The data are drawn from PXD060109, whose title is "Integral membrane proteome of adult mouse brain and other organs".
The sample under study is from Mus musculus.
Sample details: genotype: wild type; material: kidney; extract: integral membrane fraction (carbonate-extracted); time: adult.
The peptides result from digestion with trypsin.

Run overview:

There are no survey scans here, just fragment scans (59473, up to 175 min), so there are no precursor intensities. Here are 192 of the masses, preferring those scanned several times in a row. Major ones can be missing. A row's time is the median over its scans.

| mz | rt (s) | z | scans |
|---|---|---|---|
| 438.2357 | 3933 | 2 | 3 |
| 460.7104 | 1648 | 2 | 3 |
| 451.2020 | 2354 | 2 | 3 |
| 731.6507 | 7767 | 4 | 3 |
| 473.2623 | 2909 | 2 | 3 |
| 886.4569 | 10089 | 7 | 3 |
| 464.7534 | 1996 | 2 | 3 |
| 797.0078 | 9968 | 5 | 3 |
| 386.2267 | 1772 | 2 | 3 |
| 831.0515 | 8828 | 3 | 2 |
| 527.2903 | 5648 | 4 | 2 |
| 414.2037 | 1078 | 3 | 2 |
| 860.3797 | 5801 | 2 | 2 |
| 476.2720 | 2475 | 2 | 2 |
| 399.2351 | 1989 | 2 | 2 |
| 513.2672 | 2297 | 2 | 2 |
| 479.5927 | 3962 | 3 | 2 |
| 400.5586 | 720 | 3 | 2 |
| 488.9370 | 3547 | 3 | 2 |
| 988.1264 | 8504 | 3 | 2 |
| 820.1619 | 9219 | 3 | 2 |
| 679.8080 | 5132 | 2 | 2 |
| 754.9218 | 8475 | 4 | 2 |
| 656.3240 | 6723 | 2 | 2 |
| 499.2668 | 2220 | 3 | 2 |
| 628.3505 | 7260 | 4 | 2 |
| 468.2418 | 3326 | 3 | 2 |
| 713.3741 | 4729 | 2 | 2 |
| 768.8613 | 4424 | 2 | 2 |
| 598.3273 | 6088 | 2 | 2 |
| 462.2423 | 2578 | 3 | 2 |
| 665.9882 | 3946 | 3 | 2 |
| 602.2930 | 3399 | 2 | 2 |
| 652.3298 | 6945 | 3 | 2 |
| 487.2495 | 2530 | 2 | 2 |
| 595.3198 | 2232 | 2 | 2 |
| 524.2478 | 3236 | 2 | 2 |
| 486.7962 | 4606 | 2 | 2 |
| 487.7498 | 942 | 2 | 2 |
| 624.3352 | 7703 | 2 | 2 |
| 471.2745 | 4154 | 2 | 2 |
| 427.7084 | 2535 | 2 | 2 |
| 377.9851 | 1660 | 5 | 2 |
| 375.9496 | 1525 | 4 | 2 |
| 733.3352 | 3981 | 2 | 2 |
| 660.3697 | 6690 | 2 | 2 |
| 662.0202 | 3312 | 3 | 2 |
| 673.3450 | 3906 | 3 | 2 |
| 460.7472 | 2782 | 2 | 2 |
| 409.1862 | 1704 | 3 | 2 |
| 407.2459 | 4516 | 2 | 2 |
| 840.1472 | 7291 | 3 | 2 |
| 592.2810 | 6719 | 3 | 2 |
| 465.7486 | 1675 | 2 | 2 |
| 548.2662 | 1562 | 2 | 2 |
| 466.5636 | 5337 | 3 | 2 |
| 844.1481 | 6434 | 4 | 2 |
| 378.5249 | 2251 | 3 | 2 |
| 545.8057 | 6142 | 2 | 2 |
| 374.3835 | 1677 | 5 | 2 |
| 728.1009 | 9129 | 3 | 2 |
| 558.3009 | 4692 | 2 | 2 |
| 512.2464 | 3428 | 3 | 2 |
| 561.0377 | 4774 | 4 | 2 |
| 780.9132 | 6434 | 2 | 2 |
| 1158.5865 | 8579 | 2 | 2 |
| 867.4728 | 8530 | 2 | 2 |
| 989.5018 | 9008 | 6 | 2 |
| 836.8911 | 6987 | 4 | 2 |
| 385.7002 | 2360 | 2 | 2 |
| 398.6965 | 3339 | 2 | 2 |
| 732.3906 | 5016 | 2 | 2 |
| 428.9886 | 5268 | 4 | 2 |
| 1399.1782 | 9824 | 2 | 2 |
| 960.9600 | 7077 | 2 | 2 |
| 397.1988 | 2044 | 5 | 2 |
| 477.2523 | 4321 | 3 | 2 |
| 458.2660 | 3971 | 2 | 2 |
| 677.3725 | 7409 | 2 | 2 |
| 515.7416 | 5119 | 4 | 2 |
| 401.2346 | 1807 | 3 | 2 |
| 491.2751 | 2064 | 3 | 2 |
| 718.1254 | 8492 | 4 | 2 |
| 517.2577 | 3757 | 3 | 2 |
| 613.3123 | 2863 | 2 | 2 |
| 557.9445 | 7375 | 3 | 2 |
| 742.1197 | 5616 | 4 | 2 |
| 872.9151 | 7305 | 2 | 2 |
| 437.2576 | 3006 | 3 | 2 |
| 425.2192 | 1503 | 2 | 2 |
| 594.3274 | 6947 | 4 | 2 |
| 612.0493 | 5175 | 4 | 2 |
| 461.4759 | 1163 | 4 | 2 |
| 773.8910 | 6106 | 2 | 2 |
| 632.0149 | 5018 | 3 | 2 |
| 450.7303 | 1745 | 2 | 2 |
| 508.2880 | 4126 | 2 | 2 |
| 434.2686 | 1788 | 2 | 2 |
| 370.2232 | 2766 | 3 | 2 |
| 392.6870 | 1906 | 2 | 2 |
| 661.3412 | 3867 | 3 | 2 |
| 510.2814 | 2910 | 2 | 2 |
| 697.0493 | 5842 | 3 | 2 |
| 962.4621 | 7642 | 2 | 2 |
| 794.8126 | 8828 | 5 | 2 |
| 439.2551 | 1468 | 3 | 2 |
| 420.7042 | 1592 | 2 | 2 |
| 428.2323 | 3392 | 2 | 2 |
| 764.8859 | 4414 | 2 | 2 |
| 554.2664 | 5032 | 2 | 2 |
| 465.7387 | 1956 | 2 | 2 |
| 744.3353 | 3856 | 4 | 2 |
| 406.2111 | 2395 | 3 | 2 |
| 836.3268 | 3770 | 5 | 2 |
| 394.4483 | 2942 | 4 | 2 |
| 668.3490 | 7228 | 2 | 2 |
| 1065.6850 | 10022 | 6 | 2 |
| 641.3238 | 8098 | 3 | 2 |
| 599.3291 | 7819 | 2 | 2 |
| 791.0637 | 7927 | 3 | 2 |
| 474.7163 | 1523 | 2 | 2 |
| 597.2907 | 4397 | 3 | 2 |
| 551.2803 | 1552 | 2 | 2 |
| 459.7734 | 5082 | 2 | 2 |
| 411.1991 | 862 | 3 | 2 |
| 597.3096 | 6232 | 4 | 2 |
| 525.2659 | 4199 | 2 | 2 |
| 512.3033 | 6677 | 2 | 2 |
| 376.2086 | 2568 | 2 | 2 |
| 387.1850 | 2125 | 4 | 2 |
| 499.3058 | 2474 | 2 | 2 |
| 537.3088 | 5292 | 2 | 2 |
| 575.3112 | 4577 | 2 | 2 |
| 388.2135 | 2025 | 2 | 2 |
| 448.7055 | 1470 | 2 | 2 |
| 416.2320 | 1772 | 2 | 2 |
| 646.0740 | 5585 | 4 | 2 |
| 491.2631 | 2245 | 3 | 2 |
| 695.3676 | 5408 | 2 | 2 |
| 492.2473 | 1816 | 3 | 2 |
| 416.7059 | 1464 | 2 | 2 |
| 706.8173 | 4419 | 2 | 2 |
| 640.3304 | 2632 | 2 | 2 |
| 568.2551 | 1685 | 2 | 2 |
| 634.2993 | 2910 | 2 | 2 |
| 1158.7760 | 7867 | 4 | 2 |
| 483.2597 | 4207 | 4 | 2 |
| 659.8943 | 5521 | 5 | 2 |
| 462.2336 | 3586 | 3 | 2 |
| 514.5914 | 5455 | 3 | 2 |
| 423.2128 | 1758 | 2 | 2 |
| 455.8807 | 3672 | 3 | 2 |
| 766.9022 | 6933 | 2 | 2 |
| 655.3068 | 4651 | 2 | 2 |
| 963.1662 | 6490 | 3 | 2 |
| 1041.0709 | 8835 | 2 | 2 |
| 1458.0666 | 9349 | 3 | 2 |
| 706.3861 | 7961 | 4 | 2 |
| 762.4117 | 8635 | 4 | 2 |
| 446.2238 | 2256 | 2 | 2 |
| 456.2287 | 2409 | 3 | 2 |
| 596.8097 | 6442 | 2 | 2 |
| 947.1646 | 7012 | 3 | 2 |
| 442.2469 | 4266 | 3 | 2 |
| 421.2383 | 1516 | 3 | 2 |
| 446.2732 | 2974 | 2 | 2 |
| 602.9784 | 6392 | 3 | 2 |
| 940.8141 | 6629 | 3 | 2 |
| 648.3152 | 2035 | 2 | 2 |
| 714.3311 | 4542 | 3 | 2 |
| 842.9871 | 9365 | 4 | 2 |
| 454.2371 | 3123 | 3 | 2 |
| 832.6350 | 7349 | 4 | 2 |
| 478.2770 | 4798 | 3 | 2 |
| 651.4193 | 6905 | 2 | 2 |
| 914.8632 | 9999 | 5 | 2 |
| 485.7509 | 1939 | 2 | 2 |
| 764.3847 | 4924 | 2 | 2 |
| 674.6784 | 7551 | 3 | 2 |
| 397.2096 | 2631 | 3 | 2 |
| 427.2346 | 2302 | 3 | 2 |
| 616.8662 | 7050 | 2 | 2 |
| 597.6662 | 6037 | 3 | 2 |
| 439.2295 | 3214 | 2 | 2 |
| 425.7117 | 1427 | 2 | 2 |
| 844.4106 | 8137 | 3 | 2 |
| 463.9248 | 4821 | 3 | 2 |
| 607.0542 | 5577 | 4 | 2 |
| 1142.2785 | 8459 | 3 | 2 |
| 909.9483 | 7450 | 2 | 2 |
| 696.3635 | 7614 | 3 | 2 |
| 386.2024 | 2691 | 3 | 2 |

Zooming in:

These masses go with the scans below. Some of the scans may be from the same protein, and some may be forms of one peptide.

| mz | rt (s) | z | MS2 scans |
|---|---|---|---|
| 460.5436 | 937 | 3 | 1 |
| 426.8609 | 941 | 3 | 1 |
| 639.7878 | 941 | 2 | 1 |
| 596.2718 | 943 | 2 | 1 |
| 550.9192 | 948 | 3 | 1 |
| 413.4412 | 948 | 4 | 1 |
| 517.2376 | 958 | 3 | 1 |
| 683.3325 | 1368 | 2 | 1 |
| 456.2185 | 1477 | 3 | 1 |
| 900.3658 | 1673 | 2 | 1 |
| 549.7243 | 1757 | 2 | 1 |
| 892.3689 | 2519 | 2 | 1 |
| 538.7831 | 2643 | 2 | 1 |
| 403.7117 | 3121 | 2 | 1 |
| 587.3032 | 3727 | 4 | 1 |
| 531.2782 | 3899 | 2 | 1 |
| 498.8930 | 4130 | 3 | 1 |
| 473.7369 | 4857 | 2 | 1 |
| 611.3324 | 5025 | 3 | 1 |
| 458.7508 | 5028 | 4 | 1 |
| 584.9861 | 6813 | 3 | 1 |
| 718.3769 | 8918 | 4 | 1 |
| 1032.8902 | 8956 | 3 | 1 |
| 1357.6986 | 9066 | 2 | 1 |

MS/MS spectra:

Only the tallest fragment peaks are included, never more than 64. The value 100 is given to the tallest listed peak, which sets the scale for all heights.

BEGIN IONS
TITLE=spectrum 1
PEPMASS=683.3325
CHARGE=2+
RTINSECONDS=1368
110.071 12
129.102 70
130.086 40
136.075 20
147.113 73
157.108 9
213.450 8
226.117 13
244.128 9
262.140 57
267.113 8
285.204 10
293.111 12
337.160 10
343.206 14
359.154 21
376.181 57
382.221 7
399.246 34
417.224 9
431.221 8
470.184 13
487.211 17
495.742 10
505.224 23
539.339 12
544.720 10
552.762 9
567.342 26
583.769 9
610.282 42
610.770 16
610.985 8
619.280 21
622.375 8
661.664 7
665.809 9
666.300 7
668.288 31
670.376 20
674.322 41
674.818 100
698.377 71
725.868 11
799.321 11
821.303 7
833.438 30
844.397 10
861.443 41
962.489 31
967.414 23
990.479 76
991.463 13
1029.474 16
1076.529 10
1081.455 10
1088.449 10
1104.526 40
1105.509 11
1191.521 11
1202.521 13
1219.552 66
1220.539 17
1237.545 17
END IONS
Top hit: RKNPAMYENDK
Certainty: confident
Close rivals: none in contention
Ions assigned: 147.11 [y1], 262.14 [y2], 376.18 [y3], 505.22 [y4], 668.29 [y5], 799.32 [y6], 967.41 [y8], 1081.46 [y9], 285.20 [b2], 399.25 [b3], 567.34 [b5], 698.38 [b6], 861.44 [b7], 431.22 [b7++], 990.48 [b8], 495.74 [b8++], 1104.53 [b9], 552.76 [b9++], 1219.55 [b10], 610.28 [b10++], 129.10 [y1-H2O], 130.09 [y1-NH3], 244.13 [y2-H2O], 359.15 [y3-NH3], 487.21 [y4-H2O], 382.22 [b3-NH3], 1202.52 [b10-NH3], 539.34 [a5], 670.38 [a6], 833.44 [a7], 962.49 [a8], 1076.53 [a9], 674.32 [precursor-H2O++], 674.82 [precursor-NH3++], 293.11 [int(YE)], 136.08 [Imm-Y]

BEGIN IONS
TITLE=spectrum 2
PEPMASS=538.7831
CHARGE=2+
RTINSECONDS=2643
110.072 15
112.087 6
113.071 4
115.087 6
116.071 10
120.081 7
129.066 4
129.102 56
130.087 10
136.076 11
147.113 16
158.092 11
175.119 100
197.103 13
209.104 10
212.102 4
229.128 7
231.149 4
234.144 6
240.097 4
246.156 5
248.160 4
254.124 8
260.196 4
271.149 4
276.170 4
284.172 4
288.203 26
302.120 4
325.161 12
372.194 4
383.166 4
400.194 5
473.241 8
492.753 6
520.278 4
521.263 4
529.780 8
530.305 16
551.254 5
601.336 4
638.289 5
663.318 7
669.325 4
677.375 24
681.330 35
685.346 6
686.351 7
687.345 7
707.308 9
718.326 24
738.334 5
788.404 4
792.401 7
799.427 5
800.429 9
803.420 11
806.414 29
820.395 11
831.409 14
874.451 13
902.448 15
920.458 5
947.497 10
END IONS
Top hit: (+57.02)-GREFGNLAR
Certainty: tentative
Close rivals: none in contention
Ions assigned: 175.12 [y1], 246.16 [y2], 530.31 [y5], 677.38 [y6], 806.41 [y7], 271.15 [b2], 400.19 [b3], 718.33 [b6], 831.41 [b7], 902.45 [b8], 158.09 [y1-NH3], 229.13 [y2-NH3], 788.40 [y7-H2O], 254.12 [b2-NH3], 383.17 [b3-NH3], 803.42 [a7], 874.45 [a8], 529.78 [precursor-H2O++], 112.09 [Imm-R-NH3], 120.08 [Imm-F]

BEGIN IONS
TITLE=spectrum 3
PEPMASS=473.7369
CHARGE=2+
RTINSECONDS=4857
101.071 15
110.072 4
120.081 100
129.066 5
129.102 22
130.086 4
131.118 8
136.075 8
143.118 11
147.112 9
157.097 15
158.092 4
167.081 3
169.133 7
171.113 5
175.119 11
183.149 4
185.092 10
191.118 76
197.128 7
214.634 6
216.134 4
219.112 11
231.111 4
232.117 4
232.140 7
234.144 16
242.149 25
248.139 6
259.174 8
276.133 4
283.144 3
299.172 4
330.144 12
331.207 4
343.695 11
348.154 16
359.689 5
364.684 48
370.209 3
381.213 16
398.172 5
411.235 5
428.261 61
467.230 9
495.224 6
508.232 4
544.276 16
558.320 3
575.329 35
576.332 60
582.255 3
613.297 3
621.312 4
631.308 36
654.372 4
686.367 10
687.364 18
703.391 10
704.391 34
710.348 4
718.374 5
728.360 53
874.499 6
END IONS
Top hit: AFPSYFSK
Certainty: confident
Close rivals: none in contention
Ions assigned: 147.11 [y1], 234.14 [y2], 381.21 [y3], 544.28 [y4], 631.31 [y5], 728.36 [y6], 364.68 [y6++], 219.11 [b2], 129.10 [y1-H2O], 130.09 [y1-NH3], 216.13 [y2-H2O], 613.30 [y5-H2O], 710.35 [y6-H2O], 191.12 [a2], 157.10 [int(PS-CO)], 167.08 [int(PS-H2O)], 185.09 [int(PS)], 330.14 [int(PSY-H2O)], 348.15 [int(PSY)], 398.17 [int(SYF)], 495.22 [int(FPSY)], 582.26 [int(PSYFS)], 120.08 [Imm-F], 136.08 [Imm-Y]

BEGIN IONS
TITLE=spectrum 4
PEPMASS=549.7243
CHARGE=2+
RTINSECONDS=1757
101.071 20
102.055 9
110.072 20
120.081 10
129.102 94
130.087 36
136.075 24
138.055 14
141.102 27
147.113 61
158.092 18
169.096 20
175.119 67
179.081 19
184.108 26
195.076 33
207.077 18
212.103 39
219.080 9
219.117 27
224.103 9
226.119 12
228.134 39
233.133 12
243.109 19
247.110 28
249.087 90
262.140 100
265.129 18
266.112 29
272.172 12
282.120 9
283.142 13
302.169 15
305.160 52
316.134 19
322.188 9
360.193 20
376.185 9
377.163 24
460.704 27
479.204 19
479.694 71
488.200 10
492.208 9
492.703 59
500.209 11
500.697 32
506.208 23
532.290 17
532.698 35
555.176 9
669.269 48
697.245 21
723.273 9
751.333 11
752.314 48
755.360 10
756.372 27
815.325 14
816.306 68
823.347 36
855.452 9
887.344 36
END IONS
Top hit: NPAM(+15.99)YEN(+0.98)DK
Certainty: confident
Close rivals: none in contention
Ions assigned: 147.11 [y1], 262.14 [y2], 377.16 [y3], 506.21 [y4], 669.27 [y5], 816.31 [y6], 887.34 [y7], 492.70 [y8++], 212.10 [b2], 283.14 [b3], 129.10 [y1-H2O], 130.09 [y1-NH3], 488.20 [y4-H2O], 823.35 [y7-CH4SO], 460.70 [y8-CH4SO++], 195.08 [b2-NH3], 265.13 [b3-H2O], 266.11 [b3-NH3], 184.11 [a2], 316.13 [int(PAM(+15.99))], 555.18 [int(M(+15.99)YEN(+0.98))], 102.06 [Imm-E], 136.08 [Imm-Y]

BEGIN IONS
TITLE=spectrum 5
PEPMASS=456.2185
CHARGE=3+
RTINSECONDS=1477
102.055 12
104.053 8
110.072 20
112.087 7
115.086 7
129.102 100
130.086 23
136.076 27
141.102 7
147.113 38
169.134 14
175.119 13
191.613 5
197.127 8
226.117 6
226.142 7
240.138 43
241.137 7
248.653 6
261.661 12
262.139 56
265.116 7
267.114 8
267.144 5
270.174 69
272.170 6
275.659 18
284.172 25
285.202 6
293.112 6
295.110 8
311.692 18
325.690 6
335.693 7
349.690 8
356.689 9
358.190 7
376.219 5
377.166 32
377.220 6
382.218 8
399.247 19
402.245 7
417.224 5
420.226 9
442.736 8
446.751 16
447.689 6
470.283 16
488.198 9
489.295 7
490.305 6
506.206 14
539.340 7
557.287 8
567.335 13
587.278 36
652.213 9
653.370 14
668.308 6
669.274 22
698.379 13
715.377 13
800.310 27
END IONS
Compared with scan 1, the neutral mass is about 0.98 Da heavier. Shared peaks include scan 1's b2, b3, b5, b6, y1 and y2. Shifted by that mass: that scan's y3 to 377.17, y4 to 506.21, y5 to 669.27, y6 to 800.31.
Top hit: RKNPAMYEN(+0.98)DK
Certainty: confident
Close rivals: none in contention
Ions assigned: 147.11 [y1], 262.14 [y2], 377.17 [y3], 506.21 [y4], 669.27 [y5], 800.31 [y6], 285.20 [b2], 399.25 [b3], 248.65 [b4++], 567.34 [b5], 284.17 [b5++], 698.38 [b6], 349.69 [b6++], 129.10 [y1-H2O], 130.09 [y1-NH3], 488.20 [y4-H2O], 382.22 [b3-NH3], 191.61 [b3-NH3++], 240.14 [b4-NH3++], 275.66 [b5-NH3++], 539.34 [a5], 265.12 [int(YE-CO)], 267.11 [int(MY-CO)], 293.11 [int(YE)], 295.11 [int(MY)], 102.06 [Imm-E], 104.05 [Imm-M], 112.09 [Imm-R-NH3], 136.08 [Imm-Y]

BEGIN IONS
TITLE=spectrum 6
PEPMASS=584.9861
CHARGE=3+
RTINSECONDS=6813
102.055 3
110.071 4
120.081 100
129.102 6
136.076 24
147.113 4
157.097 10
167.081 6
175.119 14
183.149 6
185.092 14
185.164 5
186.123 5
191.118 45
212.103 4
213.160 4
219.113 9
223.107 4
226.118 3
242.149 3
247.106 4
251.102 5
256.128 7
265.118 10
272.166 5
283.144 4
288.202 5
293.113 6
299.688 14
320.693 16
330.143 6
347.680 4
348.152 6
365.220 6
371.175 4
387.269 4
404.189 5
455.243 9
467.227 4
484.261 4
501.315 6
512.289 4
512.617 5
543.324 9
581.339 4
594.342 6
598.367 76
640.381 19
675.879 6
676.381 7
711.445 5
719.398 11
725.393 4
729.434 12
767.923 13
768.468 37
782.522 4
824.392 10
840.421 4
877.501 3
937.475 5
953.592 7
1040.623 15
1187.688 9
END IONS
Compared with scan 3, this peptide measures about 806.48 Da heavier. Recurring here: scan 3's b2. Shifted by that mass, divided by the ion's charge: that scan's y1 to 953.59 (y8 here), y2 to 1040.62 (y9 here), y3 to 1187.69 (y10 here), y6++ to 767.92 (y13++ here).
Top hit: AFPSYFSK(+57.02)GIPNVLR
Certainty: fairly confident
Close rivals: none in contention
Ions assigned: 175.12 [y1], 288.20 [y2], 387.27 [y3], 501.32 [y4], 598.37 [y5], 299.69 [y5++], 711.45 [y6], 768.47 [y7], 953.59 [y8], 1040.62 [y9], 1187.69 [y10], 594.34 [y10++], 675.88 [y11++], 719.40 [y12++], 767.92 [y13++], 219.11 [b2], 581.34 [y5-NH3], 191.12 [a2], 157.10 [int(PS-CO)], 167.08 [int(PS-H2O)], 185.09 [int(PS)], 185.16 [int(VL-CO)], 212.10 [int(PN)], 213.16 [int(VL)], 223.11 [int(SY-CO)], 251.10 [int(SY)], 330.14 [int(PSY-H2O)], 348.15 [int(PSY)], 120.08 [Imm-F], 136.08 [Imm-Y], 676.38 [y11++ isotope]

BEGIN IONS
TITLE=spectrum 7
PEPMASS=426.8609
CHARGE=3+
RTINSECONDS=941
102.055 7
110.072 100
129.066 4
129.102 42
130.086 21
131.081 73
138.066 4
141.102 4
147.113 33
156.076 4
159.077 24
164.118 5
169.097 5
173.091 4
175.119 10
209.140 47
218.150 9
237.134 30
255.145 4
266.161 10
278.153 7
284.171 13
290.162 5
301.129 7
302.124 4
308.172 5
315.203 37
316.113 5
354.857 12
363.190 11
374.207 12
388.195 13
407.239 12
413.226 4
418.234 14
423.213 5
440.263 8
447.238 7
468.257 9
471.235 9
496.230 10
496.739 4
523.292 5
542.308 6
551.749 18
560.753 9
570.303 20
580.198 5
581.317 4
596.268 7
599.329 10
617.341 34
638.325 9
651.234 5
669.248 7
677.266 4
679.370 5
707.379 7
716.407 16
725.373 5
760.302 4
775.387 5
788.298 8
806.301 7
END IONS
Top hit: SAESEHDAHPAK
Certainty: confident
Close rivals: none in contention
Ions assigned: 147.11 [y1], 218.15 [y2], 315.20 [y3], 523.29 [y5], 638.33 [y6], 775.39 [y7], 388.20 [y7++], 496.23 [y9++], 560.75 [y10++], 596.27 [y11++], 159.08 [b2], 129.10 [y1-H2O], 130.09 [y1-NH3], 551.75 [y10-H2O++], 131.08 [a2], 141.10 [int(PA-CO)], 169.10 [int(PA)], 102.06 [Imm-E], 110.07 [Imm-H]

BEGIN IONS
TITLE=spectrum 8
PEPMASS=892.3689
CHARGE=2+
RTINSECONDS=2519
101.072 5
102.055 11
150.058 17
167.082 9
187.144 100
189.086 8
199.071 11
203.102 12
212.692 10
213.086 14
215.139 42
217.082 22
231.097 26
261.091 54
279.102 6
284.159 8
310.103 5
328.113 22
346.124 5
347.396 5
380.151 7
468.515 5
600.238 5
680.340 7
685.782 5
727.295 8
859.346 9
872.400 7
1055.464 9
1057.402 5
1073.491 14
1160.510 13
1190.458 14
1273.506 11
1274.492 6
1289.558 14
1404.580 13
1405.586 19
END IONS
Top hit: TLSTASHSSSNSEDTEM
Certainty: confident
Close rivals: none in contention
Ions assigned: 150.06 [y1], 279.10 [y2], 380.15 [y3], 215.14 [b2], 872.40 [b9], 1073.49 [b11], 1160.51 [b12], 1289.56 [b13], 1404.58 [b14], 261.09 [y2-H2O], 284.16 [b3-H2O], 680.34 [b7-H2O], 1055.46 [b11-H2O], 187.14 [a2], 189.09 [int(ST)], 199.07 [int(SE-H2O)], 203.10 [int(TE-CO)], 213.09 [int(TE-H2O)], 217.08 [int(SE)], 231.10 [int(TE)], 328.11 [int(EDT-H2O)], 346.12 [int(EDT)], 102.06 [Imm-E], 1405.59 [b14 isotope]

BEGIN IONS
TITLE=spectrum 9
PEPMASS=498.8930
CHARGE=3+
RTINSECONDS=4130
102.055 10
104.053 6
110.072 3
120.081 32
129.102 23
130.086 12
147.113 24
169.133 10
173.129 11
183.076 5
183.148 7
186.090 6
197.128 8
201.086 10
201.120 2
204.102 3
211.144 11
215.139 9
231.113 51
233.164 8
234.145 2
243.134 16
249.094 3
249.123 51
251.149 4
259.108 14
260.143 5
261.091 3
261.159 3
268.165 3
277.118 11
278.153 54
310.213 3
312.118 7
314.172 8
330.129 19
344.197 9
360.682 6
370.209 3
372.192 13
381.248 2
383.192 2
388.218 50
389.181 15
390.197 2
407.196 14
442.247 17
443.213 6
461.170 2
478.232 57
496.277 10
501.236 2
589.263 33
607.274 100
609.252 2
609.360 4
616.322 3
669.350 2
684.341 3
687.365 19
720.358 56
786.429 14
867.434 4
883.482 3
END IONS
Top hit: unidentified
Some peaks fit a peptide that may have been co-isolated: LPVALDPGSK, charge 2, m/z 498.79; its peaks: 147.11 [y1], 211.14 [b2], 234.15 [y2], 310.21 [b3], 381.25 [b4], 388.22 [y4], 609.36 [b6], 687.37 [y7]

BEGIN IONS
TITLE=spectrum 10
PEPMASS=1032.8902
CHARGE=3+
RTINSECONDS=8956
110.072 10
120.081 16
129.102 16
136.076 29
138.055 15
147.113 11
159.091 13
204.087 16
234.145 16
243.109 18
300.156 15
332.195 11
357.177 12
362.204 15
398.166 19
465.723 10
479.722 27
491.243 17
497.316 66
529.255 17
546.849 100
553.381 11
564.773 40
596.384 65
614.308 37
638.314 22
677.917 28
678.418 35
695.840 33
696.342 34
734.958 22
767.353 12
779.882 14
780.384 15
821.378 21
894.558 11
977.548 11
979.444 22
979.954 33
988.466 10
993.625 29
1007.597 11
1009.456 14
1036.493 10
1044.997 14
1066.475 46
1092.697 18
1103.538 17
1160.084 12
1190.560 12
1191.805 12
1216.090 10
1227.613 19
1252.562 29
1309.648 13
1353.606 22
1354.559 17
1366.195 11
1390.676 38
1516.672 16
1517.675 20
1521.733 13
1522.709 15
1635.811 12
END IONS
Top hit: ILRVAPPFVVVYLIYTWGNQEFEQSK
Certainty: confident
Close rivals: none in contention
Ions assigned: 147.11 [y1], 234.15 [y2], 362.20 [y3], 491.24 [y4], 638.31 [y5], 767.35 [y6], 1009.46 [y8], 1066.48 [y9], 1252.56 [y10], 1353.61 [y11], 1516.67 [y12], 553.38 [b5], 894.56 [b8], 993.63 [b9], 497.32 [b9++], 1092.70 [b10], 546.85 [b10++], 596.38 [b11++], 677.92 [b12++], 129.10 [y1-H2O], 243.11 [int(NQ)], 120.08 [Imm-F], 136.08 [Imm-Y], 159.09 [Imm-W], 678.42 [b12++ isotope], 1517.68 [y12 isotope]

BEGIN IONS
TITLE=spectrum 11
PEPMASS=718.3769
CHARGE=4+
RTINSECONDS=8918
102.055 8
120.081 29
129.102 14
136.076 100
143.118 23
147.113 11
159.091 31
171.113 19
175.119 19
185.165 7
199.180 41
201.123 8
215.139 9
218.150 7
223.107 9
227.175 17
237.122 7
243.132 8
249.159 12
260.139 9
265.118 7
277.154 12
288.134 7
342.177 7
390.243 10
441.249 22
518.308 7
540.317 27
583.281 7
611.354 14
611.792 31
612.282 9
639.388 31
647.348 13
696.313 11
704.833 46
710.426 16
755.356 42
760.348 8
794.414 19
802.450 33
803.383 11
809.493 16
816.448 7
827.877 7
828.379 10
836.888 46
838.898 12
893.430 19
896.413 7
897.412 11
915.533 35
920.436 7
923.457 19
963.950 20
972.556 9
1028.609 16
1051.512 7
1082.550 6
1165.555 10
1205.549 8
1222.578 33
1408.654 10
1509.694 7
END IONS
Top hit: VAPPFVVVYLIYTWGNQEFEQSKR
Certainty: confident
Close rivals: none in contention
Ions assigned: 175.12 [y1], 390.24 [y3], 518.31 [y4], 647.35 [y5], 794.41 [y6], 923.46 [y7], 1051.51 [y8], 1165.56 [y9], 583.28 [y9++], 1222.58 [y10], 611.79 [y10++], 1408.65 [y11], 704.83 [y11++], 1509.69 [y12], 755.36 [y12++], 836.89 [y13++], 893.43 [y14++], 171.11 [b2], 611.35 [b6], 710.43 [b7], 809.49 [b8], 972.56 [b9], 1205.55 [y10-NH3], 696.31 [y11-NH3++], 827.88 [y13-H2O++], 828.38 [y13-NH3++], 143.12 [a2], 199.18 [int(LI-CO)], 227.18 [int(LI)], 237.12 [int(YT-CO)], 249.16 [int(YL-CO)], 260.14 [int(TW-CO)], 265.12 [int(YT)], 277.15 [int(YL)], 288.13 [int(TW)], 441.25 [int(PPFV)], 540.32 [int(PPFVV)], 639.39 [int(PPFVVV)], 102.06 [Imm-E], 120.08 [Imm-F], 136.08 [Imm-Y], 159.09 [Imm-W]

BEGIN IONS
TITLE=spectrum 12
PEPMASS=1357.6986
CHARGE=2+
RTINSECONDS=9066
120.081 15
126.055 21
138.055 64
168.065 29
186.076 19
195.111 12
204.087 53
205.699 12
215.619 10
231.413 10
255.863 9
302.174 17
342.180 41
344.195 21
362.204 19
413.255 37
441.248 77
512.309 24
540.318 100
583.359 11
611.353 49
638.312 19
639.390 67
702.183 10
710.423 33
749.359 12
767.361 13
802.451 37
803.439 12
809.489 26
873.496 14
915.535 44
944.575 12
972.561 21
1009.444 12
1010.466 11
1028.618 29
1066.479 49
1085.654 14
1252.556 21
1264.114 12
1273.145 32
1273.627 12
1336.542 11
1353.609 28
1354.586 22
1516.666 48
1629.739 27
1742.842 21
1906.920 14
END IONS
Against scan 11, this peptide measures about 156.10 Da lighter. Recurring here: scan 11's b6, b7, b8 and b9. Shifted by that mass: that scan's y4 to 362.20 (y3 here), y6 to 638.31 (y5 here), y7 to 767.36 (y6 here), y9 to 1009.44 (y8 here), y10 to 1066.48 (y9 here).
Top hit: VAPPFVVVYLIYTWGNQEFEQSK
Certainty: confident
Close rivals: none in contention
Ions assigned: 362.20 [y3], 638.31 [y5], 767.36 [y6], 1009.44 [y8], 1066.48 [y9], 1252.56 [y10], 1353.61 [y11], 1516.67 [y12], 1629.74 [y13], 1742.84 [y14], 611.35 [b6], 710.42 [b7], 809.49 [b8], 972.56 [b9], 1085.65 [b10], 344.20 [y3-H2O], 1264.11 [y21-NH3++], 583.36 [a6], 342.18 [int(PPF)], 441.25 [int(PPFV)], 540.32 [int(PPFVV)], 639.39 [int(PPFVVV)], 120.08 [Imm-F]

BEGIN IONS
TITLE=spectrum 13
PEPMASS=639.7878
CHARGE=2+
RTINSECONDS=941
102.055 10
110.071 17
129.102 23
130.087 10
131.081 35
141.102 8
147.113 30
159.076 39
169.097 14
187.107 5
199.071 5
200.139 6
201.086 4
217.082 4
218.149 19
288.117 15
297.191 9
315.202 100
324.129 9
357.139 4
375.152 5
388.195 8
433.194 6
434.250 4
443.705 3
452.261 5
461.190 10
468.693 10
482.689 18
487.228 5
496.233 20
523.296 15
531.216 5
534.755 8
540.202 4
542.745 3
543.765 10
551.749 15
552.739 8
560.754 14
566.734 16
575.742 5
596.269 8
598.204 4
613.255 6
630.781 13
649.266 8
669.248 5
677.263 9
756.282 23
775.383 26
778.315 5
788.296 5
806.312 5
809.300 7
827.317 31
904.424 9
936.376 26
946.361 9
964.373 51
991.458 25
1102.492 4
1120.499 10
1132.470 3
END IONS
Same neutral mass as scan 7, in a different charge state and at about the same time. Recurring here: that scan's y2, y3, y5, y7, y7++, y9++, y10++ and y11++.
Top hit: SAESEHDAHPAK
Certainty: confident
Close rivals: none in contention
Ions assigned: 147.11 [y1], 218.15 [y2], 315.20 [y3], 452.26 [y4], 523.30 [y5], 775.38 [y7], 388.20 [y7++], 904.42 [y8], 991.46 [y9], 496.23 [y9++], 1120.50 [y10], 560.75 [y10++], 596.27 [y11++], 159.08 [b2], 288.12 [b3], 375.15 [b4], 756.28 [b7], 827.32 [b8], 964.37 [b9], 482.69 [b9++], 531.22 [b10++], 1132.47 [b11], 566.73 [b11++], 129.10 [y1-H2O], 130.09 [y1-NH3], 200.14 [y2-H2O], 297.19 [y3-H2O], 434.25 [y4-H2O], 487.23 [y9-H2O++], 1102.49 [y10-H2O], 551.75 [y10-H2O++], 357.14 [b4-H2O], 809.30 [b8-H2O], 946.36 [b9-H2O], 131.08 [a2], 936.38 [a9], 630.78 [precursor-H2O++], 141.10 [int(PA-CO)], 169.10 [int(PA)], 199.07 [int(ES-H2O)], 201.09 [int(AE)], 217.08 [int(ES)], 324.13 [int(HDA)], 461.19 [int(HDAH)], 102.06 [Imm-E], 110.07 [Imm-H]

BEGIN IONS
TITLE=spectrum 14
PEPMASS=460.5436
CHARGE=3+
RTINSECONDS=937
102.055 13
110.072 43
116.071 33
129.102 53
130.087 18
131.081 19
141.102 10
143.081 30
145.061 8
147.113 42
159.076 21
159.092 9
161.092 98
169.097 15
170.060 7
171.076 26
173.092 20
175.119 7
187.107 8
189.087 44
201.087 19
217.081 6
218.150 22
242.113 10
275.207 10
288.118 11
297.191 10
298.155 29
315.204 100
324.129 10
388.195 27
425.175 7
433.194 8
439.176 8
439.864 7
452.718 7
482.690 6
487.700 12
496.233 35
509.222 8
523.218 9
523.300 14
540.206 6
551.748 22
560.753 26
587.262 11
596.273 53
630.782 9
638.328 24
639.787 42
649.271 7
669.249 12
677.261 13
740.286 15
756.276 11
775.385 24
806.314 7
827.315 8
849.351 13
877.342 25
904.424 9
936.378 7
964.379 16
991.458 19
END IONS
Compared with scan 13, the neutral mass is about 101.05 Da heavier. Recurring here: that scan's y5, y7, y7++, y8, y9, y9++, y10++ and y11++.
Top hit: TSAESEHDAHPAK
Certainty: confident
Close rivals: none in contention
Ions assigned: 147.11 [y1], 218.15 [y2], 315.20 [y3], 523.30 [y5], 638.33 [y6], 775.39 [y7], 388.20 [y7++], 904.42 [y8], 452.72 [y8++], 991.46 [y9], 496.23 [y9++], 560.75 [y10++], 596.27 [y11++], 639.79 [y12++], 189.09 [b2], 129.10 [y1-H2O], 130.09 [y1-NH3], 297.19 [y3-H2O], 551.75 [y10-H2O++], 587.26 [y11-H2O++], 630.78 [y12-H2O++], 171.08 [b2-H2O], 242.11 [b3-H2O], 161.09 [a2], 131.08 [int(SA-CO)], 141.10 [int(PA-CO)], 159.08 [int(SA)], 169.10 [int(PA)], 173.09 [int(AE-CO)], 201.09 [int(AE)], 217.08 [int(ES)], 288.12 [int(SAE)], 324.13 [int(HDA)], 102.06 [Imm-E], 110.07 [Imm-H]

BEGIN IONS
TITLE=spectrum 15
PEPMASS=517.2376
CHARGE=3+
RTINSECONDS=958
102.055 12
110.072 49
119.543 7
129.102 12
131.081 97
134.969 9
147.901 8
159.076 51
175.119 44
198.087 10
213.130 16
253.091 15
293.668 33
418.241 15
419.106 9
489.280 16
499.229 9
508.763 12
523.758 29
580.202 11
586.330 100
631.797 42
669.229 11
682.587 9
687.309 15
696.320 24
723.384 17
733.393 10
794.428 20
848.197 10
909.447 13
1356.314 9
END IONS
Compared with scan 13, this peptide measures about 271.13 Da heavier. Recurring here: that scan's b2. Moved by the same mass: that scan's y1 to 418.24 (y3 here), y2 to 489.28 (y4 here), y3 to 586.33 (y5 here), y4 to 723.38 (y6 here), y5 to 794.43 (y7 here).
Top hit: SAESEHDAHPAKDR
Certainty: confident
Close rivals: none in contention
Ions assigned: 175.12 [y1], 418.24 [y3], 489.28 [y4], 586.33 [y5], 293.67 [y5++], 723.38 [y6], 794.43 [y7], 909.45 [y8], 523.76 [y9++], 631.80 [y11++], 696.32 [y12++], 159.08 [b2], 687.31 [y12-H2O++], 131.08 [a2], 253.09 [int(HD)], 102.06 [Imm-E], 110.07 [Imm-H]

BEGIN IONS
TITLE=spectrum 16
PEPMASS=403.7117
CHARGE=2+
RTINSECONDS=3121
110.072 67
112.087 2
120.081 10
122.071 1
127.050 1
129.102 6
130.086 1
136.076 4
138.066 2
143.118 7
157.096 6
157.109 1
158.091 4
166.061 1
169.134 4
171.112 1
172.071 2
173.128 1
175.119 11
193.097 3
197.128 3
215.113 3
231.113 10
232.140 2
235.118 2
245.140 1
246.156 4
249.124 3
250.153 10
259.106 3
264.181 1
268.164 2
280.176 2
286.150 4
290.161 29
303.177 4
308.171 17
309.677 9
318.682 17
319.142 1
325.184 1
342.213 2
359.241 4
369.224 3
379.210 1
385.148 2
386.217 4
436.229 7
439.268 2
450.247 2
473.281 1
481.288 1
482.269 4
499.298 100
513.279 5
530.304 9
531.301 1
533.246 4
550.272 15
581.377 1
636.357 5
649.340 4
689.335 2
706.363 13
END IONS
Top hit: EFGNLAR
Certainty: fairly confident
Close rivals: none in contention
Ions assigned: 175.12 [y1], 246.16 [y2], 359.24 [y3], 473.28 [y4], 530.30 [y5], 157.11 [y1-H2O], 158.09 [y1-NH3], 342.21 [y3-NH3], 513.28 [y5-NH3], 259.11 [b2-H2O], 249.12 [a2], 112.09 [Imm-R-NH3], 120.08 [Imm-F]
Probably co-isolated: VGVNGFGR, charge 2, m/z 403.22; its peaks: 157.10 [b2], 232.14 [y2], 379.21 [y3], 436.23 [y4], 550.27 [y5], 649.34 [y6], 706.36 [y7]

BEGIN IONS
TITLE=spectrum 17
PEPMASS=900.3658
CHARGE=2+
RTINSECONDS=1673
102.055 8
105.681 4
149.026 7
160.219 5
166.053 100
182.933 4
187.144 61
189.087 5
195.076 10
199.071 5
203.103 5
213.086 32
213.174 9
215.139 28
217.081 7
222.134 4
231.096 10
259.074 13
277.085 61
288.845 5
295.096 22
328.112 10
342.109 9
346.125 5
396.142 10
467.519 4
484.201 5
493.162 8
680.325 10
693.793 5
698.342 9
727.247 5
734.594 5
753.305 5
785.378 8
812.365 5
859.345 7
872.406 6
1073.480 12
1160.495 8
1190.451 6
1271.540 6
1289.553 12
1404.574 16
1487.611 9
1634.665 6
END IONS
Relative to scan 8, the neutral mass is about 15.99 Da heavier. Shared peaks include that scan's b2, b9, b11, b12, b13 and b14. Shifted by that mass: that scan's y1 to 166.05, y2 to 295.10, y3 to 396.14.
Top hit: TLSTASHSSSNSEDTEM(+15.99)
Certainty: confident
Close rivals: none in contention
Ions assigned: 166.05 [y1], 295.10 [y2], 396.14 [y3], 727.25 [y6], 215.14 [b2], 698.34 [b7], 785.38 [b8], 872.41 [b9], 1073.48 [b11], 1160.50 [b12], 1289.55 [b13], 1404.57 [b14], 753.31 [b15++], 1634.67 [b16], 231.10 [y2-CH4SO], 277.09 [y2-H2O], 493.16 [y4-H2O], 680.33 [b7-H2O], 1271.54 [b13-H2O], 693.79 [b14-H2O++], 1487.61 [b15-H2O], 187.14 [a2], 189.09 [int(ST)], 199.07 [int(SE-H2O)], 217.08 [int(SE)], 328.11 [int(EDT-H2O)], 346.13 [int(EDT)], 102.06 [Imm-E]

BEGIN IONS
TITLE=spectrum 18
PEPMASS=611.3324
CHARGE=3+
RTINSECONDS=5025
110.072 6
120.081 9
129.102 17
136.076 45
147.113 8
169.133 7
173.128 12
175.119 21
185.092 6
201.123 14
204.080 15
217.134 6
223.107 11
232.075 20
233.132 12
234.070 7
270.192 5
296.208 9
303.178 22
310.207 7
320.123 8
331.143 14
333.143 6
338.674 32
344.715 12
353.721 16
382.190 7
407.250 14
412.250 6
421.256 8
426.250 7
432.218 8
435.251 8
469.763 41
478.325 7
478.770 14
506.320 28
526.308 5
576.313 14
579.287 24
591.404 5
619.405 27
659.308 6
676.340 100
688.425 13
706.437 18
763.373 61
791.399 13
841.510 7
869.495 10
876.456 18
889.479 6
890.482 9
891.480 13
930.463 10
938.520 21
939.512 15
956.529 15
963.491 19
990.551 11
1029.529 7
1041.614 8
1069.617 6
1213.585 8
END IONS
Top hit: IRHVISYSLSPFEQR
Certainty: confident
Close rivals: none in contention
Ions assigned: 175.12 [y1], 303.18 [y2], 432.22 [y3], 579.29 [y4], 676.34 [y5], 338.67 [y5++], 763.37 [y6], 382.19 [y6++], 876.46 [y7], 963.49 [y8], 1213.59 [y10], 270.19 [b2], 407.25 [b3], 506.32 [b4], 619.41 [b5], 310.21 [b5++], 706.44 [b6], 353.72 [b6++], 869.50 [b7], 435.25 [b7++], 956.53 [b8], 478.77 [b8++], 1069.62 [b9], 659.31 [y5-NH3], 688.43 [b6-H2O], 344.72 [b6-H2O++], 426.25 [b7-H2O++], 938.52 [b8-H2O], 939.51 [b8-NH3], 469.76 [b8-H2O++], 526.31 [b9-H2O++], 478.33 [a4], 591.40 [a5], 1041.61 [a9], 173.13 [int(IS-CO)], 185.09 [int(SP)], 201.12 [int(IS)], 110.07 [Imm-H], 120.08 [Imm-F], 136.08 [Imm-Y]

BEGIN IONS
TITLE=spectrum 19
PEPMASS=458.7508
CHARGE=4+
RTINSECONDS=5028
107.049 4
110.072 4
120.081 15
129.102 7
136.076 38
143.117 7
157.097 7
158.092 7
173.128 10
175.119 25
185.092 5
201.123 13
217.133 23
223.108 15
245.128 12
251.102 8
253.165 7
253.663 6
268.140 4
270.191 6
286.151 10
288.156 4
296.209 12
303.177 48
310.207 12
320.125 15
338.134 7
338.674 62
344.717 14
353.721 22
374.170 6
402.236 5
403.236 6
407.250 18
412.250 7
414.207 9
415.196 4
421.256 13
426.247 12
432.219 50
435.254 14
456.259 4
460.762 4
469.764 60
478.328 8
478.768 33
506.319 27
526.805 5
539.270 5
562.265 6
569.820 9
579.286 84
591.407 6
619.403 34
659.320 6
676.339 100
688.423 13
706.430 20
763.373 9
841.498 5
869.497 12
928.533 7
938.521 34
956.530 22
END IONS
The same neutral mass as scan 18, at another charge and at about the same time. Shared peaks include that scan's b8++, y1, y2, y3, y4, y5, y5++ and y6.
Top hit: IRHVISYSLSPFEQR
Certainty: confident
Close rivals: none in contention
Ions assigned: 175.12 [y1], 303.18 [y2], 432.22 [y3], 579.29 [y4], 676.34 [y5], 338.67 [y5++], 763.37 [y6], 270.19 [b2], 407.25 [b3], 506.32 [b4], 253.66 [b4++], 619.40 [b5], 310.21 [b5++], 706.43 [b6], 353.72 [b6++], 869.50 [b7], 435.25 [b7++], 956.53 [b8], 478.77 [b8++], 158.09 [y1-NH3], 286.15 [y2-NH3], 414.21 [y3-H2O], 415.20 [y3-NH3], 562.27 [y4-NH3], 659.32 [y5-NH3], 253.17 [b2-NH3], 688.42 [b6-H2O], 344.72 [b6-H2O++], 426.25 [b7-H2O++], 938.52 [b8-H2O], 469.76 [b8-H2O++], 569.82 [b10-H2O++], 591.41 [a5], 841.50 [a7], 928.53 [a8], 157.10 [int(SP-CO)], 173.13 [int(IS-CO)], 185.09 [int(SP)], 201.12 [int(IS)], 217.13 [int(PF-CO)], 223.11 [int(SY-CO)], 245.13 [int(PF)], 251.10 [int(SY)], 288.16 [int(SLS)], 320.13 [int(SYS-H2O)], 338.13 [int(SYS)], 374.17 [int(PFE)], 110.07 [Imm-H], 120.08 [Imm-F], 136.08 [Imm-Y]

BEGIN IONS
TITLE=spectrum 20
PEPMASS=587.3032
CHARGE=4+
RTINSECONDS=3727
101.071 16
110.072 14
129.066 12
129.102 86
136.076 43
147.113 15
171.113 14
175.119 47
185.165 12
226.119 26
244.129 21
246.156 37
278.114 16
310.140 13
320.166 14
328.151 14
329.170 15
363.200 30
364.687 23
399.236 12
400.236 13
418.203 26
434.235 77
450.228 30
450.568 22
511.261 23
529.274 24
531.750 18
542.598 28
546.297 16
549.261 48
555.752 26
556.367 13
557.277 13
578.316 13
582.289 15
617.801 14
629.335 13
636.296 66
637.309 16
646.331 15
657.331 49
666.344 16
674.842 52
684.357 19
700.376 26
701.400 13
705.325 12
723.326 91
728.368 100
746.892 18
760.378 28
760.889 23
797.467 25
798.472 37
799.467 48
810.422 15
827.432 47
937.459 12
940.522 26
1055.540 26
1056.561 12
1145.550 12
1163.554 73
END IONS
Top hit: unassigned

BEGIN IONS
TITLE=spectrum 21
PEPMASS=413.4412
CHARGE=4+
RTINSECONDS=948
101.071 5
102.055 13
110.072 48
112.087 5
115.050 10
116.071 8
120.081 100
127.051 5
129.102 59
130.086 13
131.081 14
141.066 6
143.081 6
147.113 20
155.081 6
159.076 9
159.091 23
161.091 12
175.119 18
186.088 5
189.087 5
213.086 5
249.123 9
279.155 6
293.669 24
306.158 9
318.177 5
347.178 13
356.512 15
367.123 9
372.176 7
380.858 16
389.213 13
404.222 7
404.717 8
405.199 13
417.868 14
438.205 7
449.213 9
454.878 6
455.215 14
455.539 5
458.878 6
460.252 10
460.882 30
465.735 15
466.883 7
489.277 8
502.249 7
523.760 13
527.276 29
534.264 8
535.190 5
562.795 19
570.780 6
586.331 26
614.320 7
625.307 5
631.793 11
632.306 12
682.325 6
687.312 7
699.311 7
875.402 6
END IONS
Against scan 15, the neutral mass is about 101.04 Da heavier. Shared peaks include that scan's y1, y4, y5, y5++, y9++ and y11++.
Top hit: TSAESEHDAHPAKDR
Certainty: fairly confident
Close rivals: none in contention
Ions assigned: 175.12 [y1], 489.28 [y4], 586.33 [y5], 293.67 [y5++], 523.76 [y9++], 631.79 [y11++], 189.09 [b2], 687.31 [y12-H2O++], 161.09 [a2], 306.16 [int(AHP)], 102.06 [Imm-E], 110.07 [Imm-H], 112.09 [Imm-R-NH3]

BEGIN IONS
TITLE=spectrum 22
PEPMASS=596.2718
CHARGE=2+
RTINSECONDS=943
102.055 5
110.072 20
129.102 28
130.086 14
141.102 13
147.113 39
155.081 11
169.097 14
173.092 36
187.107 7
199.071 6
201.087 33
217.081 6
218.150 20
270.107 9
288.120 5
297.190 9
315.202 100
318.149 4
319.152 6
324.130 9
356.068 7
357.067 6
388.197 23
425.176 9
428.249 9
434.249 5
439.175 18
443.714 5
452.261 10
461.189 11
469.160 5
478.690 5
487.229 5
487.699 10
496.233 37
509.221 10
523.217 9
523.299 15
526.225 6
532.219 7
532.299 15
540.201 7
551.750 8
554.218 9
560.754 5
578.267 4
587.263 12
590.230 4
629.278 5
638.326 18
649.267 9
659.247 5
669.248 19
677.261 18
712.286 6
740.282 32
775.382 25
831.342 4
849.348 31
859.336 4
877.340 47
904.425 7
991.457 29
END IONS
Compared with scan 7, the neutral mass is about 87.03 Da lighter. The peaks in common include that scan's y2, y3, y5, y6, y7, y7++, y9++ and y10++.
Top hit: AESEHDAHPAK
Certainty: confident
Close rivals: none in contention
Ions assigned: 147.11 [y1], 218.15 [y2], 315.20 [y3], 452.26 [y4], 523.30 [y5], 638.33 [y6], 775.38 [y7], 388.20 [y7++], 904.43 [y8], 991.46 [y9], 496.23 [y9++], 560.75 [y10++], 201.09 [b2], 288.12 [b3], 554.22 [b5], 669.25 [b6], 740.28 [b7], 877.34 [b8], 439.18 [b8++], 487.70 [b9++], 523.22 [b10++], 129.10 [y1-H2O], 130.09 [y1-NH3], 297.19 [y3-H2O], 434.25 [y4-H2O], 443.71 [y8-H2O++], 487.23 [y9-H2O++], 551.75 [y10-H2O++], 270.11 [b3-H2O], 859.34 [b8-H2O], 478.69 [b9-H2O++], 173.09 [a2], 526.23 [a5], 712.29 [a7], 849.35 [a8], 587.26 [precursor-H2O++], 141.10 [int(PA-CO)], 169.10 [int(PA)], 199.07 [int(ES-H2O)], 217.08 [int(ES)], 324.13 [int(HDA)], 461.19 [int(HDAH)], 102.06 [Imm-E], 110.07 [Imm-H]

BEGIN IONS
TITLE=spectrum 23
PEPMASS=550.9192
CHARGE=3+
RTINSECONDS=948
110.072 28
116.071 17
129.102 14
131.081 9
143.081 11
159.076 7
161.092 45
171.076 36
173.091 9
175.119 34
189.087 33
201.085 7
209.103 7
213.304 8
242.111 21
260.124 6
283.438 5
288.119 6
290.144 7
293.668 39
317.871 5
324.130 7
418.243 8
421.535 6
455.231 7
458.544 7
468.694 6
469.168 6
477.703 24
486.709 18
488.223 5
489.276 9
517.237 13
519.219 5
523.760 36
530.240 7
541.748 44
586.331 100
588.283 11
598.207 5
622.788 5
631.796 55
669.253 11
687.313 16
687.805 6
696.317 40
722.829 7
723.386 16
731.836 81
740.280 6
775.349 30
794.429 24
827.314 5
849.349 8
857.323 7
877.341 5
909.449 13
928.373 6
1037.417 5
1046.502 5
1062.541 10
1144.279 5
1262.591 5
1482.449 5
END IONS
Same neutral mass as scan 21, in a different charge state and at about the same time. The peaks in common include scan 21's b2, y1, y4, y5, y5++, y9++ and y11++.
Top hit: TSAESEHDAHPAKDR
Certainty: confident
Close rivals: none in contention
Ions assigned: 175.12 [y1], 290.14 [y2], 418.24 [y3], 489.28 [y4], 586.33 [y5], 293.67 [y5++], 723.39 [y6], 794.43 [y7], 909.45 [y8], 455.23 [y8++], 1046.50 [y9], 523.76 [y9++], 588.28 [y10++], 1262.59 [y11], 631.80 [y11++], 696.32 [y12++], 731.84 [y13++], 488.22 [y13+++], 775.35 [y14++], 517.24 [y14+++], 189.09 [b2], 260.12 [b3], 857.32 [b8], 928.37 [b9], 622.79 [y11-H2O++], 687.31 [y12-H2O++], 687.81 [y12-NH3++], 722.83 [y13-H2O++], 171.08 [b2-H2O], 242.11 [b3-H2O], 161.09 [a2], 131.08 [int(SA-CO)], 159.08 [int(SA)], 173.09 [int(AE-CO)], 201.09 [int(AE)], 209.10 [int(AH)], 288.12 [int(SAE)], 324.13 [int(HDA)], 469.17 [int(SEHD)], 110.07 [Imm-H]

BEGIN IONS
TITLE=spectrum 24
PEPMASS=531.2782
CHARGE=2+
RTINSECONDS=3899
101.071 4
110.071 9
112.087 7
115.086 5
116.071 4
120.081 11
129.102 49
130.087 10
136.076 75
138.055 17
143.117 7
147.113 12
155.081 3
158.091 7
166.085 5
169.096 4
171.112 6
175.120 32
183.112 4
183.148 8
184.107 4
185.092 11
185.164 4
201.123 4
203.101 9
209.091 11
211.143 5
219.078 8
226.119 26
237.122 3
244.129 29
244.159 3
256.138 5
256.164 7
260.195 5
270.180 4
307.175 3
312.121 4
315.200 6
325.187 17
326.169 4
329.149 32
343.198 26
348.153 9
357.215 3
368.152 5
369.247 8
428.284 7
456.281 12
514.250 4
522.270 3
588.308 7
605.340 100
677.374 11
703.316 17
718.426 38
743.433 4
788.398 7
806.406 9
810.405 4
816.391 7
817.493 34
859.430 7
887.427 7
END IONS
Top hit: (+42.01)-GREFGNLAR
Certainty: confident
Close rivals: none in contention
Ions assigned: 175.12 [y1], 806.41 [y7], 256.14 [b2], 703.32 [b6], 816.39 [b7], 887.43 [b8], 158.09 [y1-NH3], 788.40 [y7-H2O], 368.15 [b3-NH3], 859.43 [a8], 522.27 [precursor-H2O++], 112.09 [Imm-R-NH3], 120.08 [Imm-F]

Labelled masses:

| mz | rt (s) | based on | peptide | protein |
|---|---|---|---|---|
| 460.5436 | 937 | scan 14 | TSAESEHDAHPAK | Pdzk1 |
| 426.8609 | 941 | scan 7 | SAESEHDAHPAK | Pdzk1 |
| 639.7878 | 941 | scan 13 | SAESEHDAHPAK | Pdzk1 |
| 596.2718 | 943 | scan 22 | AESEHDAHPAK | Pdzk1 |
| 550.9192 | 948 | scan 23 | TSAESEHDAHPAKDR | Pdzk1 |
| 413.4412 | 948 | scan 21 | TSAESEHDAHPAKDR | Pdzk1 |
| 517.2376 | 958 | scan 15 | SAESEHDAHPAKDR | Pdzk1 |
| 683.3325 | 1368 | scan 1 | RKNPAMYENDK | Uqcrq |
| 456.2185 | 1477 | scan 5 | RKNPAMYEN(+0.98)DK | Uqcrq |
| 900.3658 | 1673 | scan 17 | TLSTASHSSSNSEDTEM(+15.99) | Pdzk1 |
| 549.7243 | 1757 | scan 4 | NPAM(+15.99)YEN(+0.98)DK | Uqcrq |
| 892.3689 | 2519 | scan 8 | TLSTASHSSSNSEDTEM | Pdzk1 |
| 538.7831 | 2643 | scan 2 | (+57.02)-GREFGNLAR (uncertain) | Uqcrq, if the peptide is right |
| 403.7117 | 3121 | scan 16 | EFGNLAR | Uqcrq |
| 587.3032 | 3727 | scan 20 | no label | - |
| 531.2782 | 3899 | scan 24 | (+42.01)-GREFGNLAR | Uqcrq |
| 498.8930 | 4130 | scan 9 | no label | - |
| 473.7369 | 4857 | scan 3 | AFPSYFSK | Uqcrq |
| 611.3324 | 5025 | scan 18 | IRHVISYSLSPFEQR | Uqcrq |
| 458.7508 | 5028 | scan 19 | IRHVISYSLSPFEQR | Uqcrq |
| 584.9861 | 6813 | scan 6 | AFPSYFSK(+57.02)GIPNVLR | Uqcrq |
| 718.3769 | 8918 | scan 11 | VAPPFVVVYLIYTWGNQEFEQSKR | Uqcrq |
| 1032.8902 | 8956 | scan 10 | ILRVAPPFVVVYLIYTWGNQEFEQSK | Uqcrq |
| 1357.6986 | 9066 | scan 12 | VAPPFVVVYLIYTWGNQEFEQSK | Uqcrq |

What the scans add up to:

- Scans 1, 3, 4, 5, 6, 10, 11, 12, 16, 18, 19 and 24: 10 peptides of Cytochrome b-c1 complex subunit 8 (Uqcrq, Q9CQ69). These scans cover residues 2-40 and 46-82 of its 82 residues. Scan 2 may belong here too.
- Scans 7, 8, 13, 14, 15, 17, 21, 22 and 23: 6 peptides of Na(+)/H(+) exchange regulatory cofactor NHE-RF3 (Pdzk1, Q9JIL4). These scans cover residues 488-519 of its 519 residues.